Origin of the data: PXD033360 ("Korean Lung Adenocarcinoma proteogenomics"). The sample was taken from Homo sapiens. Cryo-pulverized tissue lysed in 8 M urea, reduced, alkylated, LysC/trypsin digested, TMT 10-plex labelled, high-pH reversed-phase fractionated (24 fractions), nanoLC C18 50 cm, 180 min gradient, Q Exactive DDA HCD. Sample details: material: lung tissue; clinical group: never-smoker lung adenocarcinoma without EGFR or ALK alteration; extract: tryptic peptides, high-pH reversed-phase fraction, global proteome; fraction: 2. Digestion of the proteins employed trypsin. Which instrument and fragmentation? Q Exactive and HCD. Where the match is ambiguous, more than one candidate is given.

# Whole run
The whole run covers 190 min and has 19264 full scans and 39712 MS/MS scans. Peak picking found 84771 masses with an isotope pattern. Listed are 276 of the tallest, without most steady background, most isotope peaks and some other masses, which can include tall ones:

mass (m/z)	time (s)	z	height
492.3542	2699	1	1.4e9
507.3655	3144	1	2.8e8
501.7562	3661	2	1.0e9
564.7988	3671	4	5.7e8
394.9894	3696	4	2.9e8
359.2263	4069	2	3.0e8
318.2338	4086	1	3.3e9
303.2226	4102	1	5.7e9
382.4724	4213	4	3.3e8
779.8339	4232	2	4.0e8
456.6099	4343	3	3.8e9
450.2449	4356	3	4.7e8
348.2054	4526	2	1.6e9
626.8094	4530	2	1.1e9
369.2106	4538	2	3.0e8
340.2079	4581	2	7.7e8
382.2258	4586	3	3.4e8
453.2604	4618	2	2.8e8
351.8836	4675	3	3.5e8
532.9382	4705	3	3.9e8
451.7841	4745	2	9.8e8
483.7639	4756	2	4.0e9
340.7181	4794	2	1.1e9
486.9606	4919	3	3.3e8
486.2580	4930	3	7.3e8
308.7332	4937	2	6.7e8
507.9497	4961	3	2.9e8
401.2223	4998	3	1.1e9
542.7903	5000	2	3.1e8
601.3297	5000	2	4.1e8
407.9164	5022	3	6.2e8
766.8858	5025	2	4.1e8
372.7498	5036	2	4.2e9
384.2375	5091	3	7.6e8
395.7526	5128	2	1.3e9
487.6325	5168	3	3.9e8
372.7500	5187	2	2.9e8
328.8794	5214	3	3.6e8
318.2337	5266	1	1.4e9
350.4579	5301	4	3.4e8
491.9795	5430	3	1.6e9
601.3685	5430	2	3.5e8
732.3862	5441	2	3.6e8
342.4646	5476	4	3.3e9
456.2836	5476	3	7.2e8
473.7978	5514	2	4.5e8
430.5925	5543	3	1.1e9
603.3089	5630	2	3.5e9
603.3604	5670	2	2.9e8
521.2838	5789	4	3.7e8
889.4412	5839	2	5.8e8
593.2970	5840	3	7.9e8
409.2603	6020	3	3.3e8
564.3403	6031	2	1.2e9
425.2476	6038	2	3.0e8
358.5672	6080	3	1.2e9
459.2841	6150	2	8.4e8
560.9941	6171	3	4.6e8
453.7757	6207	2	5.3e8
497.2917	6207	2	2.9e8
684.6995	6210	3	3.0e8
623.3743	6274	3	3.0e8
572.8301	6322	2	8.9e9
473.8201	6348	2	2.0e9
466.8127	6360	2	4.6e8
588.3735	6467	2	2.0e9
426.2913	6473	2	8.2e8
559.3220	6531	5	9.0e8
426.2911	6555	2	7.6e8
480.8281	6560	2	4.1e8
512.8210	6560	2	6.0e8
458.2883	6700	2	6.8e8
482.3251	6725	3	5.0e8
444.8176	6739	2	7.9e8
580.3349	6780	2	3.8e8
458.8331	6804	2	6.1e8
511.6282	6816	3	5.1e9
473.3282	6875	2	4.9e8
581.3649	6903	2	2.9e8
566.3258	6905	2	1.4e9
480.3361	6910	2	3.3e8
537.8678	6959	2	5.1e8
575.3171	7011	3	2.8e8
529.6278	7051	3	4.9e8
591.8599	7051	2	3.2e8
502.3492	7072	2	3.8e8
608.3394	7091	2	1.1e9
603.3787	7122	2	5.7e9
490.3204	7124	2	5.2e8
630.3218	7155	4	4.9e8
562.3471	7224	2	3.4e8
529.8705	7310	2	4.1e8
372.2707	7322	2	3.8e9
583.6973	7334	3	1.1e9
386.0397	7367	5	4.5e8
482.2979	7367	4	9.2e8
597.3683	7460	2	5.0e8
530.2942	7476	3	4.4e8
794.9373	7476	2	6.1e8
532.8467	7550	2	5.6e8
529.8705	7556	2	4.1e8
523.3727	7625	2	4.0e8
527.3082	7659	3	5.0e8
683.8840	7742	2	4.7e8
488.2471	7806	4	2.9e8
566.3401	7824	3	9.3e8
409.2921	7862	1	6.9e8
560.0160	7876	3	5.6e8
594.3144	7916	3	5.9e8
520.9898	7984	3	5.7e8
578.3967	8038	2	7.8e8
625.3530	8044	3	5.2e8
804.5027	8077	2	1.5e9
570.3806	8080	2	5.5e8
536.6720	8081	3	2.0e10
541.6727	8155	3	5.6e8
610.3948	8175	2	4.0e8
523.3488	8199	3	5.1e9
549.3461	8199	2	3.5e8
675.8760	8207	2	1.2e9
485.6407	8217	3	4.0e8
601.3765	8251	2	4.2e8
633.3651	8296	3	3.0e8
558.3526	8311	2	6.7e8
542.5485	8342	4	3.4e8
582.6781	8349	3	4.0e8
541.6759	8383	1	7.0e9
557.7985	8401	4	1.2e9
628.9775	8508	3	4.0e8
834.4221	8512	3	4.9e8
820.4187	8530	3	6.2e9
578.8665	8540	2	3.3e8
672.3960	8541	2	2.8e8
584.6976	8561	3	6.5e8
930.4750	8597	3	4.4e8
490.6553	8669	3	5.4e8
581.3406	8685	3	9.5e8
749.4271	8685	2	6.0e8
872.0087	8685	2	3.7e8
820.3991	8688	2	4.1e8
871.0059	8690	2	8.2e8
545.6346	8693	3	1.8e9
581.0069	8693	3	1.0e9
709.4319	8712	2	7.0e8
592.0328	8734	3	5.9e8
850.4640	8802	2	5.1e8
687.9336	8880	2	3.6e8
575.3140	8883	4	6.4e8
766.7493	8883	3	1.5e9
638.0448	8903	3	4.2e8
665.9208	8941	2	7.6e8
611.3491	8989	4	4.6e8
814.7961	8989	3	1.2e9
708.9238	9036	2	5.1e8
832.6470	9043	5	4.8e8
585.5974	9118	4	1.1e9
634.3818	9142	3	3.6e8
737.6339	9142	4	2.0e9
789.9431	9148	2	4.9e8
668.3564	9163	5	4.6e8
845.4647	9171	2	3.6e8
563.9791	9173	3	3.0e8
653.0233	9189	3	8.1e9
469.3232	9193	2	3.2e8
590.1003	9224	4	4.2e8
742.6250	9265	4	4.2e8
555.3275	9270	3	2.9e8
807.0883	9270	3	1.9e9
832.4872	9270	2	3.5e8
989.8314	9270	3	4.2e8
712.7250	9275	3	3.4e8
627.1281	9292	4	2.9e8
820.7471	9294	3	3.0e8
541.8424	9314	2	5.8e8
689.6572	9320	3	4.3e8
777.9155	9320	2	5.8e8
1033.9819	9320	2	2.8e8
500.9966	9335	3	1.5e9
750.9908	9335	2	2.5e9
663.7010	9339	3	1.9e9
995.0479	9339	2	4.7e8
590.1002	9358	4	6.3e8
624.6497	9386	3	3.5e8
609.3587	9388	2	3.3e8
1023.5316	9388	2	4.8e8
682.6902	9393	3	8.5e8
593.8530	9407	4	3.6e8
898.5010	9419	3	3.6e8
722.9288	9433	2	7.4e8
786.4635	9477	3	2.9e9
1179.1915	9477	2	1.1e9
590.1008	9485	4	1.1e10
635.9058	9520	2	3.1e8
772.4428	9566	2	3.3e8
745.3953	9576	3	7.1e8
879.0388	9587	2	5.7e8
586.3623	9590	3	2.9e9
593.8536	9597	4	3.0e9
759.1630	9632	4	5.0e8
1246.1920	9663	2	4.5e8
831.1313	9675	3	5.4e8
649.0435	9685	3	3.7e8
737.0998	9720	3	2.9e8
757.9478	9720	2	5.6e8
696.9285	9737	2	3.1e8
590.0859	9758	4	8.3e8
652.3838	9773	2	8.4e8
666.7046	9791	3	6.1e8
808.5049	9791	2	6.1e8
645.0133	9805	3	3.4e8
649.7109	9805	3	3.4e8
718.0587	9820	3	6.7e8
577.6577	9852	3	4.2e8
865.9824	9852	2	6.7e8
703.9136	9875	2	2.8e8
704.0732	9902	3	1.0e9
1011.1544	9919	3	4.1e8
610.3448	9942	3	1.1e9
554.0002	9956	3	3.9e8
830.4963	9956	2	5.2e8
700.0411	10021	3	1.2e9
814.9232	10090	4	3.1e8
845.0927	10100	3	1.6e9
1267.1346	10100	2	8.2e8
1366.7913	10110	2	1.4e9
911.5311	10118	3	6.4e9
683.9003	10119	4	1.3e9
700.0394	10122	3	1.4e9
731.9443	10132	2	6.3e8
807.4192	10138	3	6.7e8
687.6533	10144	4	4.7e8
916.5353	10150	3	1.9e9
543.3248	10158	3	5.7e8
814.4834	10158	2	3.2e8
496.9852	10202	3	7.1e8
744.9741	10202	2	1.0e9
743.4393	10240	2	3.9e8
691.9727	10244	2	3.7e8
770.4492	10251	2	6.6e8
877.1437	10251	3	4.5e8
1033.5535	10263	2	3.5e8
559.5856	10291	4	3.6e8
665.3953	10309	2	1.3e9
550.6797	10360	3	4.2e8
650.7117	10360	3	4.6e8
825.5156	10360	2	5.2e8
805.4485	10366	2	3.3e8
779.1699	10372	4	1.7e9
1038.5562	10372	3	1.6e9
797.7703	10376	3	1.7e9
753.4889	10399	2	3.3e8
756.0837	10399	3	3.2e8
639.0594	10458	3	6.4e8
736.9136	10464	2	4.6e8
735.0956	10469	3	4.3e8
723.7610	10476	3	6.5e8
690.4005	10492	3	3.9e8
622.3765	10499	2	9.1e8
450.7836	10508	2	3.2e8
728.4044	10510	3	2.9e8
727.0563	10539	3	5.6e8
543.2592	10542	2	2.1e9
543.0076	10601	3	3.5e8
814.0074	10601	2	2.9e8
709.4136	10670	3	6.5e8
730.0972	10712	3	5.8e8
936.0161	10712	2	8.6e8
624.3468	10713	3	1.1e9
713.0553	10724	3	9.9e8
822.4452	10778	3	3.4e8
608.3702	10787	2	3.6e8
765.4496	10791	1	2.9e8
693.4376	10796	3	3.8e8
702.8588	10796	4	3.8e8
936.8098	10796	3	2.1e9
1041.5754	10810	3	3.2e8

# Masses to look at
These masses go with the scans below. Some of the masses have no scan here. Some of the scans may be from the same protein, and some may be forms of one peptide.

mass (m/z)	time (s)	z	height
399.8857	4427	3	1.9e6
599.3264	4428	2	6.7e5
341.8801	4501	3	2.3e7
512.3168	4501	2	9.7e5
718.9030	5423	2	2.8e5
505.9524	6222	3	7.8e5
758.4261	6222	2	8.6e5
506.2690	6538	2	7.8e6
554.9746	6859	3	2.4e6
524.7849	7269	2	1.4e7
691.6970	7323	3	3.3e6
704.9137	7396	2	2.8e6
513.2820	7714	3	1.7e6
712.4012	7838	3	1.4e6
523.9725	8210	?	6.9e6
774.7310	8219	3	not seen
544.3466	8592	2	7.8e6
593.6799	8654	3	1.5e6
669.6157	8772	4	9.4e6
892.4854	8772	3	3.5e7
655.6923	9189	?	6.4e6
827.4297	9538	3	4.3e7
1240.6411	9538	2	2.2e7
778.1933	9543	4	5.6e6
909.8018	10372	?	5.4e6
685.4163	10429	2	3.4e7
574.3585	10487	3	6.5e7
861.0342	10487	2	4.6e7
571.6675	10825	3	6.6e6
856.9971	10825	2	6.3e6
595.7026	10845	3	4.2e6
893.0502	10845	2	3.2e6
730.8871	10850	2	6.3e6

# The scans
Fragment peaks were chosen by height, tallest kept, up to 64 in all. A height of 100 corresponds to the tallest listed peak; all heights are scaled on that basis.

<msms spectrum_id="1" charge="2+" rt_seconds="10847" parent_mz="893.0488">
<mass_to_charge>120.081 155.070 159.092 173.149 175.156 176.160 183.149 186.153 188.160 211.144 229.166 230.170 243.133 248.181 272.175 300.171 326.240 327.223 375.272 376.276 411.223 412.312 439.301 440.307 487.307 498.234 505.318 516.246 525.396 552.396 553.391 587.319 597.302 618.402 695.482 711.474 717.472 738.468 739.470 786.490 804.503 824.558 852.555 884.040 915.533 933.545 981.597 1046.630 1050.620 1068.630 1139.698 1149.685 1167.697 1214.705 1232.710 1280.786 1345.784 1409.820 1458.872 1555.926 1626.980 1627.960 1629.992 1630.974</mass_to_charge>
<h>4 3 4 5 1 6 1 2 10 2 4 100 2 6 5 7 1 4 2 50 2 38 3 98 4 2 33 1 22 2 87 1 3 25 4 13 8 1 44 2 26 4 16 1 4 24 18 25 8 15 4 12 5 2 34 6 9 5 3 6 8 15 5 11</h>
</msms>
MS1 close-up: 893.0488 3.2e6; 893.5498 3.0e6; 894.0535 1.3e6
Suggested sequence: [TMT6plex]-PLIWIESVIEK[TMT6plex]
How sure: 0.99
Source protein: AP-1 complex subunit mu-2 (AP1M2, Q9Y6Q5) (or a close relative)
Assigned peaks: 230.170: intact tag; 440.307: b2; 553.391: b3; 376.276: y1; 739.470: b4; 412.312: a2; 1232.710: y8; 505.318: y2; 804.503: y5; 618.402: y3; 1046.630: y7; 933.545: y6; 525.396: a3; 981.597: b6; 852.555: b5; 1068.630: b7; 711.474: a4; 1149.685: b8-18; 1345.784: y9; 717.472: y4; 1050.620: b7-18; 300.171: int. IW; 1280.786: b9; 272.175: int. IW-28; 1167.697: b8; 1409.820: b10; 915.533: y6-18; 159.092: imm(W); 327.223: b1; 1139.698: a8; 487.307: y2-18; 824.558: a5; 1458.872: y10; 243.133: int. IE; 786.490: y5-18; 1214.705: y8-18; 884.040: precursor-18^2; 516.246: int. WIES

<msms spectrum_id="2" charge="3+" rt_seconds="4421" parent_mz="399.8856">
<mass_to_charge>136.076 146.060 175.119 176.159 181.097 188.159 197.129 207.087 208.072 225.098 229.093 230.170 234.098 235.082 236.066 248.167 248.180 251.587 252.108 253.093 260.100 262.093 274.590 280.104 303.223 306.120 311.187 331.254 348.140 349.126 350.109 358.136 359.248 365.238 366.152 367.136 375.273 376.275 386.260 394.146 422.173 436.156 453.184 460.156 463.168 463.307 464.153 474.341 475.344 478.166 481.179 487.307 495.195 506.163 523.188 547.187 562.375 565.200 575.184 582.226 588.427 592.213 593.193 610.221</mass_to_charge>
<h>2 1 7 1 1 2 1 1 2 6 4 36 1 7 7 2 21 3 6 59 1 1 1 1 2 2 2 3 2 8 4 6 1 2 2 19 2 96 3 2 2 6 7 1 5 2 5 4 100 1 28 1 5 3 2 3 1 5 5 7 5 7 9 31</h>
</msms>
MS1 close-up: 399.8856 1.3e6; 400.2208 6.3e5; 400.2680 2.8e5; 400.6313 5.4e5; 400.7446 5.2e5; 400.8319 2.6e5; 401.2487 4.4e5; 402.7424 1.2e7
Suggested sequence: DHNNEIVK[TMT6plex]
How sure: 0.99
Source protein: Ras GTPase-activating-like protein IQGAP2 (IQGAP2, Q13576)
Assigned peaks: 475.344: y2; 376.275: y1; 253.093: b2; 230.170: intact tag; 610.221: b5; 481.179: b4; 367.136: b3; 593.193: b5-17; 349.126: b3-18; 235.082: b2-18; 592.213: b5-18; 582.226: a5; 453.184: a4; 225.098: a2; 252.108: int. HN; 358.136: int. NNE; 588.427: y3; 464.153: b4-17; 463.168: b4-18; 495.195: int. HNNE; 350.109: b3-17; 229.093: int. NN; 366.152: int. HNN; 359.248: y1-17

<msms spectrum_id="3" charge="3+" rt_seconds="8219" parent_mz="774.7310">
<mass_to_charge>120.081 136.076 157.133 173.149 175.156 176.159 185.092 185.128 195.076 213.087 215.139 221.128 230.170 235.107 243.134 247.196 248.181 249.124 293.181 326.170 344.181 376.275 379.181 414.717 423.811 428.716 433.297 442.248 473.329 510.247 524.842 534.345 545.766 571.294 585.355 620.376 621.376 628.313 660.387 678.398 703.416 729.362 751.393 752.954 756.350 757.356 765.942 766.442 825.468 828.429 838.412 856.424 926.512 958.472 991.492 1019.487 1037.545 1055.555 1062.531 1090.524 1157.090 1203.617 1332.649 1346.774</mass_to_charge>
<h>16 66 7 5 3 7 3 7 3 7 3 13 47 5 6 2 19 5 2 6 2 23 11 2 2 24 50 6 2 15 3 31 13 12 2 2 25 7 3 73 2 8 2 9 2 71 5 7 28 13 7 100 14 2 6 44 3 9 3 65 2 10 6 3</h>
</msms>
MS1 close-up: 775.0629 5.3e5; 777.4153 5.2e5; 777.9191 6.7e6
Suggested sequence: no reliable match

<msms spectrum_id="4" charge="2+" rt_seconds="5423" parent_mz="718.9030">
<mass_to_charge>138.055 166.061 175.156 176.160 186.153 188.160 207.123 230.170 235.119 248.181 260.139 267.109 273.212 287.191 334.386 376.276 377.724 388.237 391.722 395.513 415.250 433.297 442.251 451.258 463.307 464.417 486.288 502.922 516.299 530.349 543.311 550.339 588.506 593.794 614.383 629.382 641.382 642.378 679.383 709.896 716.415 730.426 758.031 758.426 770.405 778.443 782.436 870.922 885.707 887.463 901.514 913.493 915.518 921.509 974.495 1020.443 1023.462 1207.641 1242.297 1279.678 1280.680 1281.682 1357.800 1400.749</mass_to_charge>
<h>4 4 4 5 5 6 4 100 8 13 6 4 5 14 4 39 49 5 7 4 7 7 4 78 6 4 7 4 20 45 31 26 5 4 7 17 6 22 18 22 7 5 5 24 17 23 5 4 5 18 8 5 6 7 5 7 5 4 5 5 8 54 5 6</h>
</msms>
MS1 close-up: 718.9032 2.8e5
Suggested sequence: [TMT6plex]-GTQLEESSK[TMT6plex]
How sure: 0.99
Source protein: Ras-associated and pleckstrin homology domains-containing protein 1 (RAPH1, Q70E73)
Assigned peaks: 230.170: intact tag; 376.276: y1; 550.339: y3; 758.426: b5; 709.896: precursor-18^2; 516.299: b3; 679.383: y4; 887.463: b6; 629.382: b4; 287.191: b1; 921.509: y6; 463.307: y2; 974.495: b7; 730.426: a5; 388.237: b2

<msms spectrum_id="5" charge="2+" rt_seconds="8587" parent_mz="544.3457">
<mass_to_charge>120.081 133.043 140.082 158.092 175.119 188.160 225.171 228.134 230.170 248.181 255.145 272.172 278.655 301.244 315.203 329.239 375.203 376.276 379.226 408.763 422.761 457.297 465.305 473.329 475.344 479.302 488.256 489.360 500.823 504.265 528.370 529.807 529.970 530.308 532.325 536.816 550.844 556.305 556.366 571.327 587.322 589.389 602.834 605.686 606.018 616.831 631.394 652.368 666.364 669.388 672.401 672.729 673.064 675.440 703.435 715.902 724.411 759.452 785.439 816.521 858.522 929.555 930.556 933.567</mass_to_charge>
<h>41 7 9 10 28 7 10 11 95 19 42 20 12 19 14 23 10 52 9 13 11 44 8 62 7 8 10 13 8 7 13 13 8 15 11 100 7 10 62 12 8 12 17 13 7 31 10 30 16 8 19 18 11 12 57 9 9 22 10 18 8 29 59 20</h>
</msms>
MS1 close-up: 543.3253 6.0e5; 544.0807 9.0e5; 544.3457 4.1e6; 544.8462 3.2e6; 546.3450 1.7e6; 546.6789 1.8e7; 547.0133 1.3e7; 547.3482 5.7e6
Suggested sequence: [TMT6plex]-VQVFLPR
How sure: 0.99
Source protein: Serpin B8 (SERPINB8, P50452)
Assigned peaks: 230.170: intact tag; 556.366: b3; 703.435: b4; 457.297: b2; 255.145: y2-17; 120.081: imm(F); 175.119: y1; 329.239: b1; 759.452: y6; 272.172: y2; 301.244: a1; 816.521: b5; 528.370: a3; 675.440: a4; 532.325: y4; 375.203: int. QVF; 631.394: y5; 158.092: y1-17

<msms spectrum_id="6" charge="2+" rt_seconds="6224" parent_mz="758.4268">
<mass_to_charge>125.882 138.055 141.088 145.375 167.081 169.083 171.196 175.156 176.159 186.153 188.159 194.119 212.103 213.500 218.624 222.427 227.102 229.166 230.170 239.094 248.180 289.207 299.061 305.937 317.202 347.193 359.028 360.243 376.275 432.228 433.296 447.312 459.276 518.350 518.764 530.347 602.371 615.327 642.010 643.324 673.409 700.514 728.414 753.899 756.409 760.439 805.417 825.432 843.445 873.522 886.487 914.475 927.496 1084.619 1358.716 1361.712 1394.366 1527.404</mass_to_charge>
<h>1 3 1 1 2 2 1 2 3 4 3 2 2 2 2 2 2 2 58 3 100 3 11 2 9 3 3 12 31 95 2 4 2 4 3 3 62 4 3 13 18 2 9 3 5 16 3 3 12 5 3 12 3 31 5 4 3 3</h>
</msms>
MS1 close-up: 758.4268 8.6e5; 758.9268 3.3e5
Suggested sequence: [TMT6plex]-SDPNLSAPEK[TMT6plex]
How sure: 0.99
Source protein: Dedicator of cytokinesis protein 4 (DOCK4, Q8N1I0)
Assigned peaks: 432.228: b2; 602.371: y3; 230.170: intact tag; 376.275: y1; 1084.619: y8; 673.409: y4; 760.439: y5; 643.324: b4; 914.475: b7; 843.445: b6; 728.414: a5; 317.202: b1; 756.409: b5; 873.522: y6; 615.327: a4; 886.487: a7; 825.432: b6-18; 289.207: a1; 212.103: int. PN; 227.102: int. PE

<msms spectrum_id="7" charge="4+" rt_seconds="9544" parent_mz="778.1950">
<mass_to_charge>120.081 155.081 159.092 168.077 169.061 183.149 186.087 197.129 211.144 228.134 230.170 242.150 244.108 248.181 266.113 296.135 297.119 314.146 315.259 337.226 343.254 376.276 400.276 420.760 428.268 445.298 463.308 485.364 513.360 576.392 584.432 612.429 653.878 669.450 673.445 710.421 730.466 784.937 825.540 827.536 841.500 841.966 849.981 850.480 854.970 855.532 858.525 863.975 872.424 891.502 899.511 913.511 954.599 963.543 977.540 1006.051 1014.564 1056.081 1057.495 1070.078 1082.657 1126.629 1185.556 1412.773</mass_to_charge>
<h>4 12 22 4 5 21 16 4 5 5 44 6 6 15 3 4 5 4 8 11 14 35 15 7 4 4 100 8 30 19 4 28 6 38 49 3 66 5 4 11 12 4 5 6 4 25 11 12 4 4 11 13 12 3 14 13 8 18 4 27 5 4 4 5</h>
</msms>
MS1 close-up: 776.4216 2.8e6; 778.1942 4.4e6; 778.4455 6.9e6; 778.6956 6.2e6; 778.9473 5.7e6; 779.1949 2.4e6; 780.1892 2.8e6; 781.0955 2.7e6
Suggested sequence: [TMT6plex]-LGLVGWVQNTDRGTVQGQLQGPISK[TMT6plex]
How sure: 0.99
Source protein: Acylphosphatase-1 (ACYP1, P07311)
Assigned peaks: 463.308: y2; 730.466: y5; 673.445: y4; 230.170: intact tag; 669.450: b5; 376.276: y1; 513.360: b3; 612.429: b4; 1070.078: b18^2; 855.532: b6; 159.092: imm(W); 183.149: int. PI-28; 576.392: y3; 186.087: int. QG; 400.276: b2; 343.254: b1; 977.540: b16^2; 1006.051: b17^2; 913.511: b15^2; 863.975: b14^2; 841.500: y6-17; 954.599: b7; 155.081: int. GP; 827.536: a6; 858.525: y6; 337.226: y4^2; 485.364: a3; 1014.564: y17^2; 315.259: a1; 420.760: y6-18^2; 242.150: int. QL; 244.108: int. GW; 784.937: b12^2; 1412.773: b11; 1082.657: b8; 211.144: int. PI; 228.134: int. VQ; 584.432: a4; 1126.629: b19^2; 854.970: b14-18^2; 314.146: int. QGQ; 445.298: y2-18

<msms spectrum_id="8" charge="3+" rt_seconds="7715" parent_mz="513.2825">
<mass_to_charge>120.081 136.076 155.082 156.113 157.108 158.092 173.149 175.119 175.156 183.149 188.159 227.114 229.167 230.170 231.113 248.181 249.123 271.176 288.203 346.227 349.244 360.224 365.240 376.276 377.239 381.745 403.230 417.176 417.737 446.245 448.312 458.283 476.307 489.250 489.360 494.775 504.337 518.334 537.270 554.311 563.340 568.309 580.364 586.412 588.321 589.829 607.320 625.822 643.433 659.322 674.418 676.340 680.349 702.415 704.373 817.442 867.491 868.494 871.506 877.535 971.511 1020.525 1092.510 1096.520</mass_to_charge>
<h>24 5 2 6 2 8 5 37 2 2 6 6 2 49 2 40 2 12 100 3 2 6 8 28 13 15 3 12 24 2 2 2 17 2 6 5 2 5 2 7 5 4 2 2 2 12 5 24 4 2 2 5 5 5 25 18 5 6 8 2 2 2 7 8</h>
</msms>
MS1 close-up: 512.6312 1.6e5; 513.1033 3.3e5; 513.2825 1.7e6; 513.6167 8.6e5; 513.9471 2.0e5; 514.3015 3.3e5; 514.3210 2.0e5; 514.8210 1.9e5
Suggested sequence: [TMT6plex]-FVSRDPGFDLR
How sure: 0.99
Source protein: Ester hydrolase C11orf54 (C11orf54, Q9H0W9)
Assigned peaks: 288.203: y2; 230.170: intact tag; 175.119: y1; 704.373: y6; 417.737: b5^2; 625.822: b9^2; 120.081: imm(F); 817.442: b5-17; 476.307: b2; 377.239: b1; 271.176: y2-17; 417.176: int. DPGF; 158.092: y1-17; 360.224: b4^2; 563.340: b3; 702.415: b4-17; 494.775: b7^2; 607.320: y5; 568.309: b8^2; 403.230: y3; 448.312: a2; 155.082: int. PG; 971.511: b7-17; 157.108: y1-18; 349.244: a1

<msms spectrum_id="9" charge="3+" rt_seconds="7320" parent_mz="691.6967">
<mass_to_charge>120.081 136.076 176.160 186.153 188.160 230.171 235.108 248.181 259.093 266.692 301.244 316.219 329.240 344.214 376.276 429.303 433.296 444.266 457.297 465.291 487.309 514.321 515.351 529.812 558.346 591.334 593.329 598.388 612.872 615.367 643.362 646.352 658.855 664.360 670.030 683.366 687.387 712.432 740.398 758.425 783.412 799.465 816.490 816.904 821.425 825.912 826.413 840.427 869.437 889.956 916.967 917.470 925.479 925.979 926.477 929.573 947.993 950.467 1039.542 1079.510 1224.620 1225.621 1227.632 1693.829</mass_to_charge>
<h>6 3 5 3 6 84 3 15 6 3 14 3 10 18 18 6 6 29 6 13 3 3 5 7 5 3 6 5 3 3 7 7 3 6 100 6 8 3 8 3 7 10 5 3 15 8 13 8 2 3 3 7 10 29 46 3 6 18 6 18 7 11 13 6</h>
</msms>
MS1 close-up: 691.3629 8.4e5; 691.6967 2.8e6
Suggested sequence: [TMT6plex]-VDFTEEEISNM[Oxidation]RK[TMT6plex] as its M+1 isotope
How sure: 0.99
Source protein: Ras GTPase-activating-like protein IQGAP2 (IQGAP2, Q13576)
Assigned peaks: 670.030: precursor-64^3; 230.171: intact tag; 444.266: b2; 376.276: y1; 1079.510: b7; 950.467: b6; 821.425: b5; 301.244: a1; 329.240: b1; 120.081: imm(F); 515.351: y2-17; 816.490: y5-64; 591.334: b3; 929.573: y6-64; 266.692: y2^2

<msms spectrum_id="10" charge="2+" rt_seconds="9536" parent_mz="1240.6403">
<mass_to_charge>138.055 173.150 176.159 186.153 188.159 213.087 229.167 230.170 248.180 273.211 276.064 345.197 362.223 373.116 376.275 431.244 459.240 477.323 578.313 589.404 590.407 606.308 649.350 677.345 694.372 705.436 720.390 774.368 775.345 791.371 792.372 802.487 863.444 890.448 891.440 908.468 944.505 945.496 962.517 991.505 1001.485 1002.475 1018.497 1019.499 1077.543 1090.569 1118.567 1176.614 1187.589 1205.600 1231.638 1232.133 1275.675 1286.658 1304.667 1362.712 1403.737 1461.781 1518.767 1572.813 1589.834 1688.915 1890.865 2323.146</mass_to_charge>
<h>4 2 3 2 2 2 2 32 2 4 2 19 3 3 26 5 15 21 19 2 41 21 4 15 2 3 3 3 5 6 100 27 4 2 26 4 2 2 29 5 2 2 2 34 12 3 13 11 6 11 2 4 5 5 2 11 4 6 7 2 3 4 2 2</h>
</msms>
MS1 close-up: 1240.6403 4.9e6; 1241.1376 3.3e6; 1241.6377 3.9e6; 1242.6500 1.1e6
Suggested sequence: [TMT6plex]-DNFADVQVSVVDC[Carbamidomethyl]PDLTK[TMT6plex]
How sure: 0.99
Source protein: Ester hydrolase C11orf54 (C11orf54, Q9H0W9)
Assigned peaks: 792.372: b5; 590.407: y3; 1019.499: b7; 230.170: intact tag; 962.517: y6; 802.487: y5; 376.275: y1; 891.440: b6; 477.323: y2; 606.308: b3; 578.313: a3; 345.197: b1; 677.345: b4; 459.240: b2; 1118.567: b8; 1077.543: y7; 1362.712: y10; 1176.614: y8; 1205.600: b9; 1518.767: b12; 1187.589: b9-18; 1461.781: y11; 991.505: a7; 431.244: a2; 1275.675: y9; 775.345: b5-17; 1286.658: b10-18; 1403.737: b11; 649.350: a4; 863.444: a6; 1232.133: precursor-17^2; 1688.915: y13; 705.436: y4; 1589.834: y12; 1090.569: a8; 774.368: b5-18; 373.116: int. DC[Carbamidomethyl]P; 1002.475: b7-17; 1304.667: b10; 944.505: y6-18; 1572.813: y12-17; 945.496: y6-17; 1890.865: b15; 1001.485: b7-18; 213.087: int. PD; 1231.638: precursor-18^2; 276.064: int. DC[Carbamidomethyl]

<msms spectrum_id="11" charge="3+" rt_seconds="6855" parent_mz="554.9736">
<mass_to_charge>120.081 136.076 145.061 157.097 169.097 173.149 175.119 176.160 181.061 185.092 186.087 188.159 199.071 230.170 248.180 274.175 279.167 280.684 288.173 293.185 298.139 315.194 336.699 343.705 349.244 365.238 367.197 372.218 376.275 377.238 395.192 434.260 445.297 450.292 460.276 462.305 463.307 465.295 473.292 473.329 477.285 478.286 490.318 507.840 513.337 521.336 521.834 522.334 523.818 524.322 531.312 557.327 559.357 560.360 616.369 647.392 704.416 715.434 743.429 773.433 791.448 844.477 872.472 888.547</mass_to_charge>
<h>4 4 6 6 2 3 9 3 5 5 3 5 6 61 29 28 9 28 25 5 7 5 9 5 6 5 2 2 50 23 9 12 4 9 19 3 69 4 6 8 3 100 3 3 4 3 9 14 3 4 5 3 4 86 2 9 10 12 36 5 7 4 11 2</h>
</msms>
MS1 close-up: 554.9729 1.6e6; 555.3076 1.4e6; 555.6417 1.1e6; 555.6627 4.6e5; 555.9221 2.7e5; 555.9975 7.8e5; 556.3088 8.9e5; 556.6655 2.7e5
Suggested sequence: [TMT6plex]-FTPPAESGSPSK[TMT6plex]
How sure: 0.99
Source protein: Ras-associated and pleckstrin homology domains-containing protein 1 (RAPH1, Q70E73)
Assigned peaks: 478.286: b2; 560.360: y3; 463.307: y2; 230.170: intact tag; 376.275: y1; 743.429: b5; 280.684: y3^2; 377.238: b1; 460.276: b2-18; 715.434: a5; 872.472: b6; 704.416: y5; 647.392: y4; 450.292: a2; 395.192: int. PPAE; 791.448: y6; 298.139: int. PAE; 349.244: a1; 145.061: int. SG; 157.097: int. SP-28; 185.092: int. SP; 343.705: y5-18^2; 315.194: y4-18^2; 773.433: y6-18; 120.081: imm(F); 844.477: a6; 445.297: y2-18; 557.327: b3-18; 367.197: int. TPPA; 169.097: int. PA

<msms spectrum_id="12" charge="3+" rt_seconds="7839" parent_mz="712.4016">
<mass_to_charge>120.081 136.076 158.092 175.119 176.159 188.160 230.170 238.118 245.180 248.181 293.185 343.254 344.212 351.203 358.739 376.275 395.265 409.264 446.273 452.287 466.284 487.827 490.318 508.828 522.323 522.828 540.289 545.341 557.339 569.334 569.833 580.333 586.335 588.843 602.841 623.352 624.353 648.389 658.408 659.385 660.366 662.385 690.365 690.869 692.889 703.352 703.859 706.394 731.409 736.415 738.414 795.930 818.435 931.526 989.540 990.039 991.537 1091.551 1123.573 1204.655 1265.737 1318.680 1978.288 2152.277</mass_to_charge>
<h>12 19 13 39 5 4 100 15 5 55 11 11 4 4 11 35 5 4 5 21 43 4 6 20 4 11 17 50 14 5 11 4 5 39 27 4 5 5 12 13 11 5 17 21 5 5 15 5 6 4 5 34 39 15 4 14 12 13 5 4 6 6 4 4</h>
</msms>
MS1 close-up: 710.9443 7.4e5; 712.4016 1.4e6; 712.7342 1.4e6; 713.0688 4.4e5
Suggested sequence: [TMT6plex]-K[TMT6plex]ETNLC[Carbamidomethyl]LSADVSLAR
How sure: 0.99
Source protein: Uridine 5'-monophosphate synthase (UMPS, P11172)
Assigned peaks: 230.170: intact tag; 545.341: y5; 466.284: b4^2; 175.119: y1; 818.435: y8; 795.930: b10^2; 602.841: b6^2; 931.526: y9; 1091.551: y10; 158.092: y1-17; 659.385: b7^2; 358.739: b2^2; 660.366: y6; 522.828: b5^2; 1318.680: y12; 731.409: y7; 446.273: y4; 706.394: precursor-18^3; 738.414: b9^2; 409.264: b3^2

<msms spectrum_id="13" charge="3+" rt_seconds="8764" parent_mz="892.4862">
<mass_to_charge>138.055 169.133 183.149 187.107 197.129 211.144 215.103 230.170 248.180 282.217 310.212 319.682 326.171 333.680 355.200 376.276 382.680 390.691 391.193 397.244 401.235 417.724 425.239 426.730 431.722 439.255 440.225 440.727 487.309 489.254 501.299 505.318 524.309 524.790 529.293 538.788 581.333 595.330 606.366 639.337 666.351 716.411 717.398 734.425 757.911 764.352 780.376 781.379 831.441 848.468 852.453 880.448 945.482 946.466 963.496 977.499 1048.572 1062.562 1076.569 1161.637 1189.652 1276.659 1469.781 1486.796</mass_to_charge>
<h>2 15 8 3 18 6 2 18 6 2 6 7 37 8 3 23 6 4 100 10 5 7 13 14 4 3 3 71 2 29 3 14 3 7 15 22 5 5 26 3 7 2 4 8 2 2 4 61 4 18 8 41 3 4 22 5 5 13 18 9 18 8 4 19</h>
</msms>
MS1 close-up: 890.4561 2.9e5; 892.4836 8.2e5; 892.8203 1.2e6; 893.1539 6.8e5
Suggested sequence: [TMT6plex]-GNQHDVPVIPLDVVDNQTEK[TMT6plex]
How sure: 0.99
Source protein: Caspase-6 (CASP6, P55212)
Assigned peaks: 391.193: b5^2; 440.727: b6^2; 781.379: b5; 880.448: b6; 326.171: int. PLD; 489.254: b7^2; 606.366: y3; 376.276: y1; 538.788: b8^2; 963.496: y6; 1486.796: y11; 197.129: int. VP; 1189.652: b9; 848.468: y5; 230.170: intact tag; 1076.569: b8; 529.293: b3; 169.133: int. VP-28; 505.318: y2; 1062.562: y7; 425.239: int. PLDV; 1161.637: y8; 852.453: a6; 734.425: y4; 1276.659: y9; 183.149: int. IP-28; 333.680: b4^2; 666.351: b4; 310.212: int. PVI; 382.680: b5-17^2; 211.144: int. IP; 595.330: b9^2; 977.499: b7; 401.235: b2; 1048.572: a8; 831.441: y5-17; 1469.781: y11-17; 946.466: y6-17; 717.398: y4-17; 431.722: b6-18^2; 501.299: a3; 639.337: int. PLDVVD; 187.107: int. DV-28; 524.309: int. PLDVV; 945.482: y6-18; 439.255: int. IPLD; 764.352: b5-17; 757.911: b12^2; 487.309: y2-18; 215.103: int. DV; 716.411: y4-18

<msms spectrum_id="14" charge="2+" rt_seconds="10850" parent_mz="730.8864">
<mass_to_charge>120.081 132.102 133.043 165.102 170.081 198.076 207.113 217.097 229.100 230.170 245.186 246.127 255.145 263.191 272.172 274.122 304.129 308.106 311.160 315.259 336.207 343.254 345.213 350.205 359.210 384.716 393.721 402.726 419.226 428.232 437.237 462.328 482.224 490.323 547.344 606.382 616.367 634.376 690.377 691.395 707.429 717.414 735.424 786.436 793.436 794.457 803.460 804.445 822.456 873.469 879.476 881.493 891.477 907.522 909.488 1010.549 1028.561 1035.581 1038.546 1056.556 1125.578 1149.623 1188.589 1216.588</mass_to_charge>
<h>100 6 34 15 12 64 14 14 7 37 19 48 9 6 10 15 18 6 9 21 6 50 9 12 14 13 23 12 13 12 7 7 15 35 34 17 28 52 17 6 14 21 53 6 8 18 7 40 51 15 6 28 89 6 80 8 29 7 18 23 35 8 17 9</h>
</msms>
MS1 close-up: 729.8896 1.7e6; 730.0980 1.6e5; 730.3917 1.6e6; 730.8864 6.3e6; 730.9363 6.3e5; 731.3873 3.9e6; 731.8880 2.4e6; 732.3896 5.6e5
Suggested sequence: [TMT6plex]-LFGSTSSFC[Carbamidomethyl]LI
How sure: 0.99
Source protein: Complement decay-accelerating factor (CD55, P08174)
Assigned peaks: 120.081: imm(F); 891.477: b7-18; 909.488: b7; 735.424: b5; 634.376: b4; 822.456: b6; 343.254: b1; 246.127: int. C[Carbamidomethyl]L-28; 804.445: b6-18; 230.170: intact tag; 490.323: b2; 547.344: b3; 133.043: imm(C(cam)); 1028.561: a8; 616.367: b4-18; 881.493: a7; 1056.556: b8; 315.259: a1; 717.414: b5-18; 245.186: y2; 794.457: a6; 1038.546: b8-18; 1188.589: a9; 606.382: a4; 274.122: int. C[Carbamidomethyl]L; 707.429: a5; 1216.588: b9; 462.328: a2; 308.106: int. FC[Carbamidomethyl]; 132.102: y1

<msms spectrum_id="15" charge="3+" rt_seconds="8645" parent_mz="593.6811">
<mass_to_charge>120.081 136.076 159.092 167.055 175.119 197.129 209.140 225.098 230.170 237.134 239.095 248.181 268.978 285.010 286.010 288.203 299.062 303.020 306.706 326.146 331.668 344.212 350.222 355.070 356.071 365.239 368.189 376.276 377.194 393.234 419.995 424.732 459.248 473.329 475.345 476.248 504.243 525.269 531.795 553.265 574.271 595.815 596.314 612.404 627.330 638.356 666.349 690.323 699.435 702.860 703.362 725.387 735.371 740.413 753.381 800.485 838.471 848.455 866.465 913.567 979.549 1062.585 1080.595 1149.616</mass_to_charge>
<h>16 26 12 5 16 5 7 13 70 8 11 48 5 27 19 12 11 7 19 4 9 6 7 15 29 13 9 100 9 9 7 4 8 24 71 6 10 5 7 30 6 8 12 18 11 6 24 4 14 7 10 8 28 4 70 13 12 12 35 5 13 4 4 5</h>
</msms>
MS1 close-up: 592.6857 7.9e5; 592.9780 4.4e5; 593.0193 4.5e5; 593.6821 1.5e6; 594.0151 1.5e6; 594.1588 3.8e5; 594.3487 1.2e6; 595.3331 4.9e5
Suggested sequence: [TMT6plex]-YC[Carbamidomethyl]LSILTSHVK[TMT6plex]
How sure: 0.99
Source protein: Elongator complex protein 1 (ELP1, O95163)
Assigned peaks: 376.276: y1; 475.345: y2; 230.170: intact tag; 753.381: b4; 866.465: b5; 553.265: b2; 735.371: b4-18; 136.076: imm(Y); 666.349: b3; 306.706: y3^2; 612.404: y3; 699.435: y4; 225.098: int. SH; 800.485: y5; 365.239: a1; 979.549: b6; 838.471: a5; 848.455: b5-18; 393.234: b1; 237.134: int. HV; 725.387: a4; 209.140: int. HV-28; 350.222: y4^2; 638.356: a3; 525.269: a2; 1149.616: b8-18; 913.567: y6; 326.146: int. TSH; 1080.595: b7; 1062.585: b7-18

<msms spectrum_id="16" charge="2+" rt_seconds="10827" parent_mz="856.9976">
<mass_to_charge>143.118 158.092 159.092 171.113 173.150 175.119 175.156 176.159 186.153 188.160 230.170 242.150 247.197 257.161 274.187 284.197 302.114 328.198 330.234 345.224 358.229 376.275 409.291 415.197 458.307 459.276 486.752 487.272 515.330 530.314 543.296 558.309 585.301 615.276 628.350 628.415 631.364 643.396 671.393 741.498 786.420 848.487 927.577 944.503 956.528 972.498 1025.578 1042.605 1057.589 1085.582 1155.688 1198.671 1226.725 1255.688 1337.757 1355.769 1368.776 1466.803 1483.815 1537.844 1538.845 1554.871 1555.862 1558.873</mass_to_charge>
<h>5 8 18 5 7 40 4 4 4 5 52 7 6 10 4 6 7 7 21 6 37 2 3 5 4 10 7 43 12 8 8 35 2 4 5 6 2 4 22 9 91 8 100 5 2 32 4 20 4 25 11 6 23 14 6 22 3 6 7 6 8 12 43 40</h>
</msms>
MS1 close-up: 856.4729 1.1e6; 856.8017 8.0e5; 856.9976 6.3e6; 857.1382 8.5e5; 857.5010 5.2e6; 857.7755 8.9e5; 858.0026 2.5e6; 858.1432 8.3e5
Suggested sequence: [TMT6plex]-QEAIDWLLGLAVR
How sure: 0.99
Source protein: RNA transcription, translation and transport factor protein (RTRAF, Q9Y224)
Assigned peaks: 927.577: y8; 786.420: b5; 230.170: intact tag; 487.272: b2; 175.119: y1; 358.229: b1; 558.309: b3; 972.498: b6; 1085.582: b7; 1226.725: y11; 671.393: b4; 1355.769: y12; 330.234: a1; 1042.605: y9; 159.092: imm(W); 1255.688: b9; 515.330: y5; 1155.688: y10; 257.161: y2-17; 459.276: a2; 741.498: y7; 530.314: a3; 848.487: precursor-17^2; 158.092: y1-17; 328.198: y3-17; 302.114: int. DW; 242.150: int. GLA; 284.197: int. LLG; 628.415: y6; 1198.671: b8; 1337.757: y12-18; 345.224: y3; 171.113: int. LG; 143.118: int. LG-28; 415.197: int. IDW; 944.503: a6; 1057.589: a7; 643.396: a4; 274.187: y2; 1025.578: y9-17; 458.307: y4; 1368.776: b10

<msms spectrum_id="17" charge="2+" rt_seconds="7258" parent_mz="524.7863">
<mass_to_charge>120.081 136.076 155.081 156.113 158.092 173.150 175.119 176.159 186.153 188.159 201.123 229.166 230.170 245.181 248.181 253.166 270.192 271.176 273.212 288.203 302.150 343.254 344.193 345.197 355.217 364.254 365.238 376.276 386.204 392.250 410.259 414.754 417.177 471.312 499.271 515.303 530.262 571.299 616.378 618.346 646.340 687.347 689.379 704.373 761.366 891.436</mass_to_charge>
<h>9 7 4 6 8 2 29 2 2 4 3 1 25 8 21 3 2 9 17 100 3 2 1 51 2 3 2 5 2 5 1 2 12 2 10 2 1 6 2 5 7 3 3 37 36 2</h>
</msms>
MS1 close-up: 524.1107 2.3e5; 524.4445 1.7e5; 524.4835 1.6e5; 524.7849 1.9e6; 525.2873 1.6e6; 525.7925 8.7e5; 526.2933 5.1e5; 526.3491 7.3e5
Against scan 8, the neutral mass is about 489.27 Da lighter. Recurring here: that scan's y1, y2 and y6.
Suggested sequence: [TMT6plex]-DPGFDLR
How sure: 0.98
Source protein: Ester hydrolase C11orf54 (C11orf54, Q9H0W9)
Assigned peaks: 288.203: y2; 345.197: b1; 704.373: y6; 761.366: b5; 175.119: y1; 230.170: intact tag; 417.177: int. PGFD; 499.271: b3; 271.176: y2-17; 120.081: imm(F); 158.092: y1-17; 646.340: b4; 618.346: a4; 155.081: int. PG; 687.347: y6-17; 302.150: int. PGF; 386.204: y3-17; 270.192: y2-18; 530.262: int. PGFDL

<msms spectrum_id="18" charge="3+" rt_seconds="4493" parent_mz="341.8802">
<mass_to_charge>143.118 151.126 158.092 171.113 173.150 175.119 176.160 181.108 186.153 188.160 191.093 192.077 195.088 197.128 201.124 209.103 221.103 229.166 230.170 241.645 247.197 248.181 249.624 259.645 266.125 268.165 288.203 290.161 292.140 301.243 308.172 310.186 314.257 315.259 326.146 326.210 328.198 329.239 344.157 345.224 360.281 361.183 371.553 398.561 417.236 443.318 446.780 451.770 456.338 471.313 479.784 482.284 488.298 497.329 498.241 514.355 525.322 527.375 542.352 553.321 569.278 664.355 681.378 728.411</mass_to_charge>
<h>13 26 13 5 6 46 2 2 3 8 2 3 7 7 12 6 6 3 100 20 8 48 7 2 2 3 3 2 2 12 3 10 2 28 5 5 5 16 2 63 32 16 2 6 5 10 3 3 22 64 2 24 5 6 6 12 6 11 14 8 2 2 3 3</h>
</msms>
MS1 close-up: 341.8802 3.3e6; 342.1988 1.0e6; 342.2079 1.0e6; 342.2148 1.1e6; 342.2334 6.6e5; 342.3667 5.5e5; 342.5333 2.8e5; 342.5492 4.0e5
Suggested sequence: [TMT6plex]-LQAHGIR
How sure: 0.95
Source protein: Uridine 5'-monophosphate synthase (UMPS, P11172)
Assigned peaks: 230.170: intact tag; 471.313: b2; 345.224: y3; 175.119: y1; 315.259: a1; 482.284: y4; 241.645: y4^2; 542.352: b3; 158.092: y1-17; 143.118: int. GI-28; 514.355: a3; 443.318: a2; 553.321: y5; 195.088: int. HG; 209.103: int. AH; 525.322: b3-17; 328.198: y3-17; 171.113: int. GI; 308.172: int. HGI; 288.203: y2; 681.378: y6; 664.355: y6-17; 266.125: int. AHG; 181.108: int. AH-28

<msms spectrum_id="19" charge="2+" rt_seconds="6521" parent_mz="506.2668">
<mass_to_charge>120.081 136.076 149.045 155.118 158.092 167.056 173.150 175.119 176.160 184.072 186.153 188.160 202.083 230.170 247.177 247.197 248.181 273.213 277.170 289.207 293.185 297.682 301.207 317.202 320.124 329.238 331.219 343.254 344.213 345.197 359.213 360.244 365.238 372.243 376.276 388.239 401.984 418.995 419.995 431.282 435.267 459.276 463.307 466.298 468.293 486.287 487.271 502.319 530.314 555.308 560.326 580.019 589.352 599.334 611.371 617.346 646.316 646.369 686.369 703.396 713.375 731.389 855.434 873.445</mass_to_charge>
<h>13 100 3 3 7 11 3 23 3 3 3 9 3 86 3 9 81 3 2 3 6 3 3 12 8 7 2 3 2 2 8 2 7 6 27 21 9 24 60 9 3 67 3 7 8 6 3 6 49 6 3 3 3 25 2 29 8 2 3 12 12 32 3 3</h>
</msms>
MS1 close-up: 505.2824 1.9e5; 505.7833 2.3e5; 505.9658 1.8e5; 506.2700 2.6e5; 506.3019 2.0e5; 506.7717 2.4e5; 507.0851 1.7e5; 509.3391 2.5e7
Suggested sequence: [TMT6plex]-SAAASNYV
How sure: 0.95
Source protein: Claudin-4 (CLDN4, O14493)
Assigned peaks: 136.076: imm(Y); 230.170: intact tag; 459.276: b3; 530.314: b4; 731.389: b6; 617.346: b5; 599.334: b5-18; 388.239: b2; 713.375: b6-18; 703.396: a6; 317.202: b1; 431.282: a3; 502.319: a4; 589.352: a5; 289.207: a1; 202.083: int. SN; 184.072: int. SN-18; 360.244: a2

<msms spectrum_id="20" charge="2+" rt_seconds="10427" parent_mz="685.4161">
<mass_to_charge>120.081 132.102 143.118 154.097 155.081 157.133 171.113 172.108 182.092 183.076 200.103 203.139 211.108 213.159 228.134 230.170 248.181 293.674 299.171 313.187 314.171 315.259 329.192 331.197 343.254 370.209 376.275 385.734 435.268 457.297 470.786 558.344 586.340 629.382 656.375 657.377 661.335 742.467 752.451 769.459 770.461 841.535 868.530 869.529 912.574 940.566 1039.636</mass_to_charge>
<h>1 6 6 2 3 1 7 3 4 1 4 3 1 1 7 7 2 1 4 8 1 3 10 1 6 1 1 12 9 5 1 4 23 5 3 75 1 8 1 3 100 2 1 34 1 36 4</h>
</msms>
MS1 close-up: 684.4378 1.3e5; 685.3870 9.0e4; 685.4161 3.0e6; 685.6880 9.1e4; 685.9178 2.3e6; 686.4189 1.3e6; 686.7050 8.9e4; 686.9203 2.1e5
Suggested sequence: [TMT6plex]-INEAIVAVQAI
How sure: 0.99
Source protein: RNA transcription, translation and transport factor protein (RTRAF, Q9Y224)
Assigned peaks: 770.461: b5; 657.377: b4; 940.566: b7; 869.529: b6; 586.340: b3; 313.187: y3-18; 742.467: a5; 228.134: int. VQ; 230.170: intact tag; 171.113: int. VA; 143.118: int. VA-28; 132.102: y1; 343.254: b1; 629.382: a4; 457.297: b2; 1039.636: b8; 299.171: int. AVQ; 558.344: a3; 200.103: int. QA; 315.259: a1; 172.108: int. QA-28; 203.139: y2; 841.535: a6; 912.574: a7; 314.171: y3-17; 370.209: int. AVQA; 213.159: int. IV; 752.451: b5-18; 331.197: y3

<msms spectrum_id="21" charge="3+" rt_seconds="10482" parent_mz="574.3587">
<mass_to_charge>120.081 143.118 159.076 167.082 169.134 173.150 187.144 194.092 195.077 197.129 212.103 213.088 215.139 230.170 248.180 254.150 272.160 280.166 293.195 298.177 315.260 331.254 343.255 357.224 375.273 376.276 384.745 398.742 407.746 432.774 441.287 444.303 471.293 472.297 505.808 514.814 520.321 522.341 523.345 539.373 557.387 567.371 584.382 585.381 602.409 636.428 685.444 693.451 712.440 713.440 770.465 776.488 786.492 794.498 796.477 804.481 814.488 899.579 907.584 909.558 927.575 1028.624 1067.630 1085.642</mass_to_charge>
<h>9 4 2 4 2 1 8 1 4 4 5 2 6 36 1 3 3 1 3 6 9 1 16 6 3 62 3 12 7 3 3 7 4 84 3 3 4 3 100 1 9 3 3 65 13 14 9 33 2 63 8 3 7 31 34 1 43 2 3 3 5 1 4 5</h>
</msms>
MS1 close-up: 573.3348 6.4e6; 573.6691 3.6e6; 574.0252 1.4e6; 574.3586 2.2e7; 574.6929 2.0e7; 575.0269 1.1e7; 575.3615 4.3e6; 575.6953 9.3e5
Suggested sequence: [TMT6plex]-IEIQTLTGLFK[TMT6plex]
How sure: 0.99
Source protein: Caspase-6 (CASP6, P55212)
Assigned peaks: 523.345: y2; 472.297: b2; 585.381: b3; 713.440: b4; 376.276: y1; 814.488: b5; 230.170: intact tag; 796.477: b5-18; 693.451: y4; 794.498: y5; 343.255: b1; 636.428: y3; 315.260: a1; 557.387: a3; 120.081: imm(F); 685.444: a4; 187.144: int. TL-28; 444.303: a2; 786.492: a5; 215.139: int. TL; 1085.642: b8; 927.575: b6; 197.129: int. TL-18; 1067.630: b8-18; 272.160: int. LTG; 909.558: b6-18; 907.584: y6; 254.150: int. LTG-18; 567.371: b3-18; 776.488: y5-18; 159.076: int. TG; 899.579: a6; 1028.624: b7

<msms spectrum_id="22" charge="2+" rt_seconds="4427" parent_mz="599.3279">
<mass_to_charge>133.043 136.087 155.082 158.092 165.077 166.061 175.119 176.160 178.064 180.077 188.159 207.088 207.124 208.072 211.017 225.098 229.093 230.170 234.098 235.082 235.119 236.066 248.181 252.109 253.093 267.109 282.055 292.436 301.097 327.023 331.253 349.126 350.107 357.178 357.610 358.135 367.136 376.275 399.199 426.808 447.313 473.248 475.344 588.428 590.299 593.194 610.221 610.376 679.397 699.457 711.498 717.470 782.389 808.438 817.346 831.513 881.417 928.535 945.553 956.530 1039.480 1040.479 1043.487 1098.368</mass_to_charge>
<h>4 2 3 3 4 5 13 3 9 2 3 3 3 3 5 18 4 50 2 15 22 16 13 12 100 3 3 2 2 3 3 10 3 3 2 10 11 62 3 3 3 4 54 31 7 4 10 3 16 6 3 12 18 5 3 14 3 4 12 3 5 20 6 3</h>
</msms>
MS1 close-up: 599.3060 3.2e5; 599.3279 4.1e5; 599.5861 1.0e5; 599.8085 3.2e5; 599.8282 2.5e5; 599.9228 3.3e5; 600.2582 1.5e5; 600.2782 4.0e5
The same neutral mass as scan 2, in a different charge state and at about the same time. Shared peaks include that scan's b2, b3, b5, y1, y2 and y3.
Suggested sequence: DHNNEIVK[TMT6plex]
How sure: 0.90
Source protein: Ras GTPase-activating-like protein IQGAP2 (IQGAP2, Q13576)
Assigned peaks: 253.093: b2; 376.275: y1; 475.344: y2; 230.170: intact tag; 588.428: y3; 225.098: a2; 235.082: b2-18; 831.513: y5; 717.470: y4; 945.553: y6; 252.109: int. HN; 367.136: b3; 358.135: int. NNE; 610.221: b5; 349.126: b3-18; 699.457: y4-18; 928.535: y6-17; 229.093: int. NN; 593.194: b5-17; 350.107: b3-17; 357.178: int. NEI

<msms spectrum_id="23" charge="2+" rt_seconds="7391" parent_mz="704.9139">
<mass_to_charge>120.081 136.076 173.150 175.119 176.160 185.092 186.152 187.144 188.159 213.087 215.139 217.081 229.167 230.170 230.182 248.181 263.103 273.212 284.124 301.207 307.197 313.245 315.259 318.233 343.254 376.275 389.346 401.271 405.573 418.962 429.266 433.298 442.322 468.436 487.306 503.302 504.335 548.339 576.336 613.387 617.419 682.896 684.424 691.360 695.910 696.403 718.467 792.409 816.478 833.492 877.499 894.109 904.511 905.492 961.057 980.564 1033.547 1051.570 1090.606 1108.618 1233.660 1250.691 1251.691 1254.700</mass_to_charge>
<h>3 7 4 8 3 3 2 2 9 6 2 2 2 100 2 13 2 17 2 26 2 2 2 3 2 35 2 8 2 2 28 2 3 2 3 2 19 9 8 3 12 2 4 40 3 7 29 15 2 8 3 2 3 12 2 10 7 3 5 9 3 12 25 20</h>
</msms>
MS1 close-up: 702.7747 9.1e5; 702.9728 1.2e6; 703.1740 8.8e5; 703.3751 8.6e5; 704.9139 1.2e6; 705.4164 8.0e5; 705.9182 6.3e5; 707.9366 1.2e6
Suggested sequence: [TMT6plex]-AQFDTLQK[TMT6plex]
How sure: 0.99
Source protein: Tyrosine-protein kinase Yes (YES1, P07947)
Assigned peaks: 230.170: intact tag; 691.360: b4; 376.275: y1; 718.467: y4; 429.266: b2; 301.207: b1; 504.335: y2; 273.212: a1; 792.409: b5; 905.492: b6; 617.419: y3; 980.564: y6; 1108.618: y7; 548.339: a3; 401.271: a2; 576.336: b3; 833.492: y5; 696.403: precursor-17^2; 1033.547: b7; 1090.606: y7-18; 877.499: a6; 487.306: y2-17; 695.910: precursor-18^2; 120.081: imm(F); 187.144: int. TL-28; 215.139: int. TL; 217.081: int. DT; 263.103: int. FD

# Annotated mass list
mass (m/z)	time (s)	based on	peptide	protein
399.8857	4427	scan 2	DHNNEIVK[TMT6plex]	IQGAP2
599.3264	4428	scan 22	DHNNEIVK[TMT6plex]	IQGAP2
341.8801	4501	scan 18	[TMT6plex]-LQAHGIR	UMPS
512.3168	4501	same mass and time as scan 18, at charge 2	[TMT6plex]-LQAHGIR	UMPS
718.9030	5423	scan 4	[TMT6plex]-GTQLEESSK[TMT6plex]	RAPH1
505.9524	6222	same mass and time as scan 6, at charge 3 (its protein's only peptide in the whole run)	[TMT6plex]-SDPNLSAPEK[TMT6plex]	DOCK4 (rests on one peptide)
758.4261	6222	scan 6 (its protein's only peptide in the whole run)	[TMT6plex]-SDPNLSAPEK[TMT6plex]	DOCK4 (rests on one peptide)
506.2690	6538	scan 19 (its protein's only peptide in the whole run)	[TMT6plex]-SAAASNYV	CLDN4 (rests on one peptide)
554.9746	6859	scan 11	[TMT6plex]-FTPPAESGSPSK[TMT6plex]	RAPH1
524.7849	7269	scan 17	[TMT6plex]-DPGFDLR	C11orf54
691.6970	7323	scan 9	[TMT6plex]-VDFTEEEISNM[Oxidation]RK[TMT6plex] as its M+1 isotope	IQGAP2
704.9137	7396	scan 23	[TMT6plex]-AQFDTLQK[TMT6plex]	YES1
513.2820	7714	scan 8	[TMT6plex]-FVSRDPGFDLR	C11orf54
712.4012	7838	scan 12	[TMT6plex]-K[TMT6plex]ETNLC[Carbamidomethyl]LSADVSLAR	UMPS
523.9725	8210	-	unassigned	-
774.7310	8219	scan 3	unassigned	-
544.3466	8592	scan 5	[TMT6plex]-VQVFLPR	SERPINB8
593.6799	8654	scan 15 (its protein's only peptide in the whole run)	[TMT6plex]-YC[Carbamidomethyl]LSILTSHVK[TMT6plex]	ELP1 (rests on one peptide)
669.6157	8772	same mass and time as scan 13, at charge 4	[TMT6plex]-GNQHDVPVIPLDVVDNQTEK[TMT6plex]	CASP6
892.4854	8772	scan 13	[TMT6plex]-GNQHDVPVIPLDVVDNQTEK[TMT6plex]	CASP6
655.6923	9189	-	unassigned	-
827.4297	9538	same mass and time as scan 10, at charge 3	[TMT6plex]-DNFADVQVSVVDC[Carbamidomethyl]PDLTK[TMT6plex]	C11orf54
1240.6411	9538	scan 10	[TMT6plex]-DNFADVQVSVVDC[Carbamidomethyl]PDLTK[TMT6plex]	C11orf54
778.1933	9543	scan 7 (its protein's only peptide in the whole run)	[TMT6plex]-LGLVGWVQNTDRGTVQGQLQGPISK[TMT6plex]	ACYP1 (rests on one peptide)
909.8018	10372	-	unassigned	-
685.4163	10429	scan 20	[TMT6plex]-INEAIVAVQAI	RTRAF
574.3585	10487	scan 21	[TMT6plex]-IEIQTLTGLFK[TMT6plex]	CASP6
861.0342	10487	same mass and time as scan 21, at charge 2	[TMT6plex]-IEIQTLTGLFK[TMT6plex]	CASP6
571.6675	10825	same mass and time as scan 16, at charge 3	[TMT6plex]-QEAIDWLLGLAVR	RTRAF
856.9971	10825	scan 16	[TMT6plex]-QEAIDWLLGLAVR	RTRAF
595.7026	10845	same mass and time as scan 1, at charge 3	[TMT6plex]-PLIWIESVIEK[TMT6plex]	AP1M2 (or a close relative)
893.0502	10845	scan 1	[TMT6plex]-PLIWIESVIEK[TMT6plex]	AP1M2 (or a close relative)
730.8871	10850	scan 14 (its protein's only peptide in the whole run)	[TMT6plex]-LFGSTSSFC[Carbamidomethyl]LI	CD55 (rests on one peptide)

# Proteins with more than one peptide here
- Scans 2, 9 and 22: 2 peptides of Ras GTPase-activating-like protein IQGAP2 (IQGAP2, Q13576). These scans cover residues 172-184 and 749-756 of its 1575 residues.
- Scans 4 and 11: 2 peptides of Ras-associated and pleckstrin homology domains-containing protein 1 (RAPH1, Q70E73). These scans cover residues 584-592 and 1004-1015 of its 1250 residues.
- Scans 8, 10 and 17: 3 peptides of Ester hydrolase C11orf54 (C11orf54, Q9H0W9). These scans cover residues 26-43 and 253-263 of its 315 residues.
- Scans 12 and 18: 2 peptides of Uridine 5'-monophosphate synthase (UMPS, P11172). These scans cover residues 163-169 and 250-264 of its 480 residues.
- Scans 13 and 21: 2 peptides of Caspase-6 (CASP6, P55212). These scans cover residues 134-144 and 165-184 of its 293 residues.
- Scans 16 and 20: 2 peptides of RNA transcription, translation and transport factor protein (RTRAF, Q9Y224). These scans cover residues 77-89 and 219-229 of its 244 residues.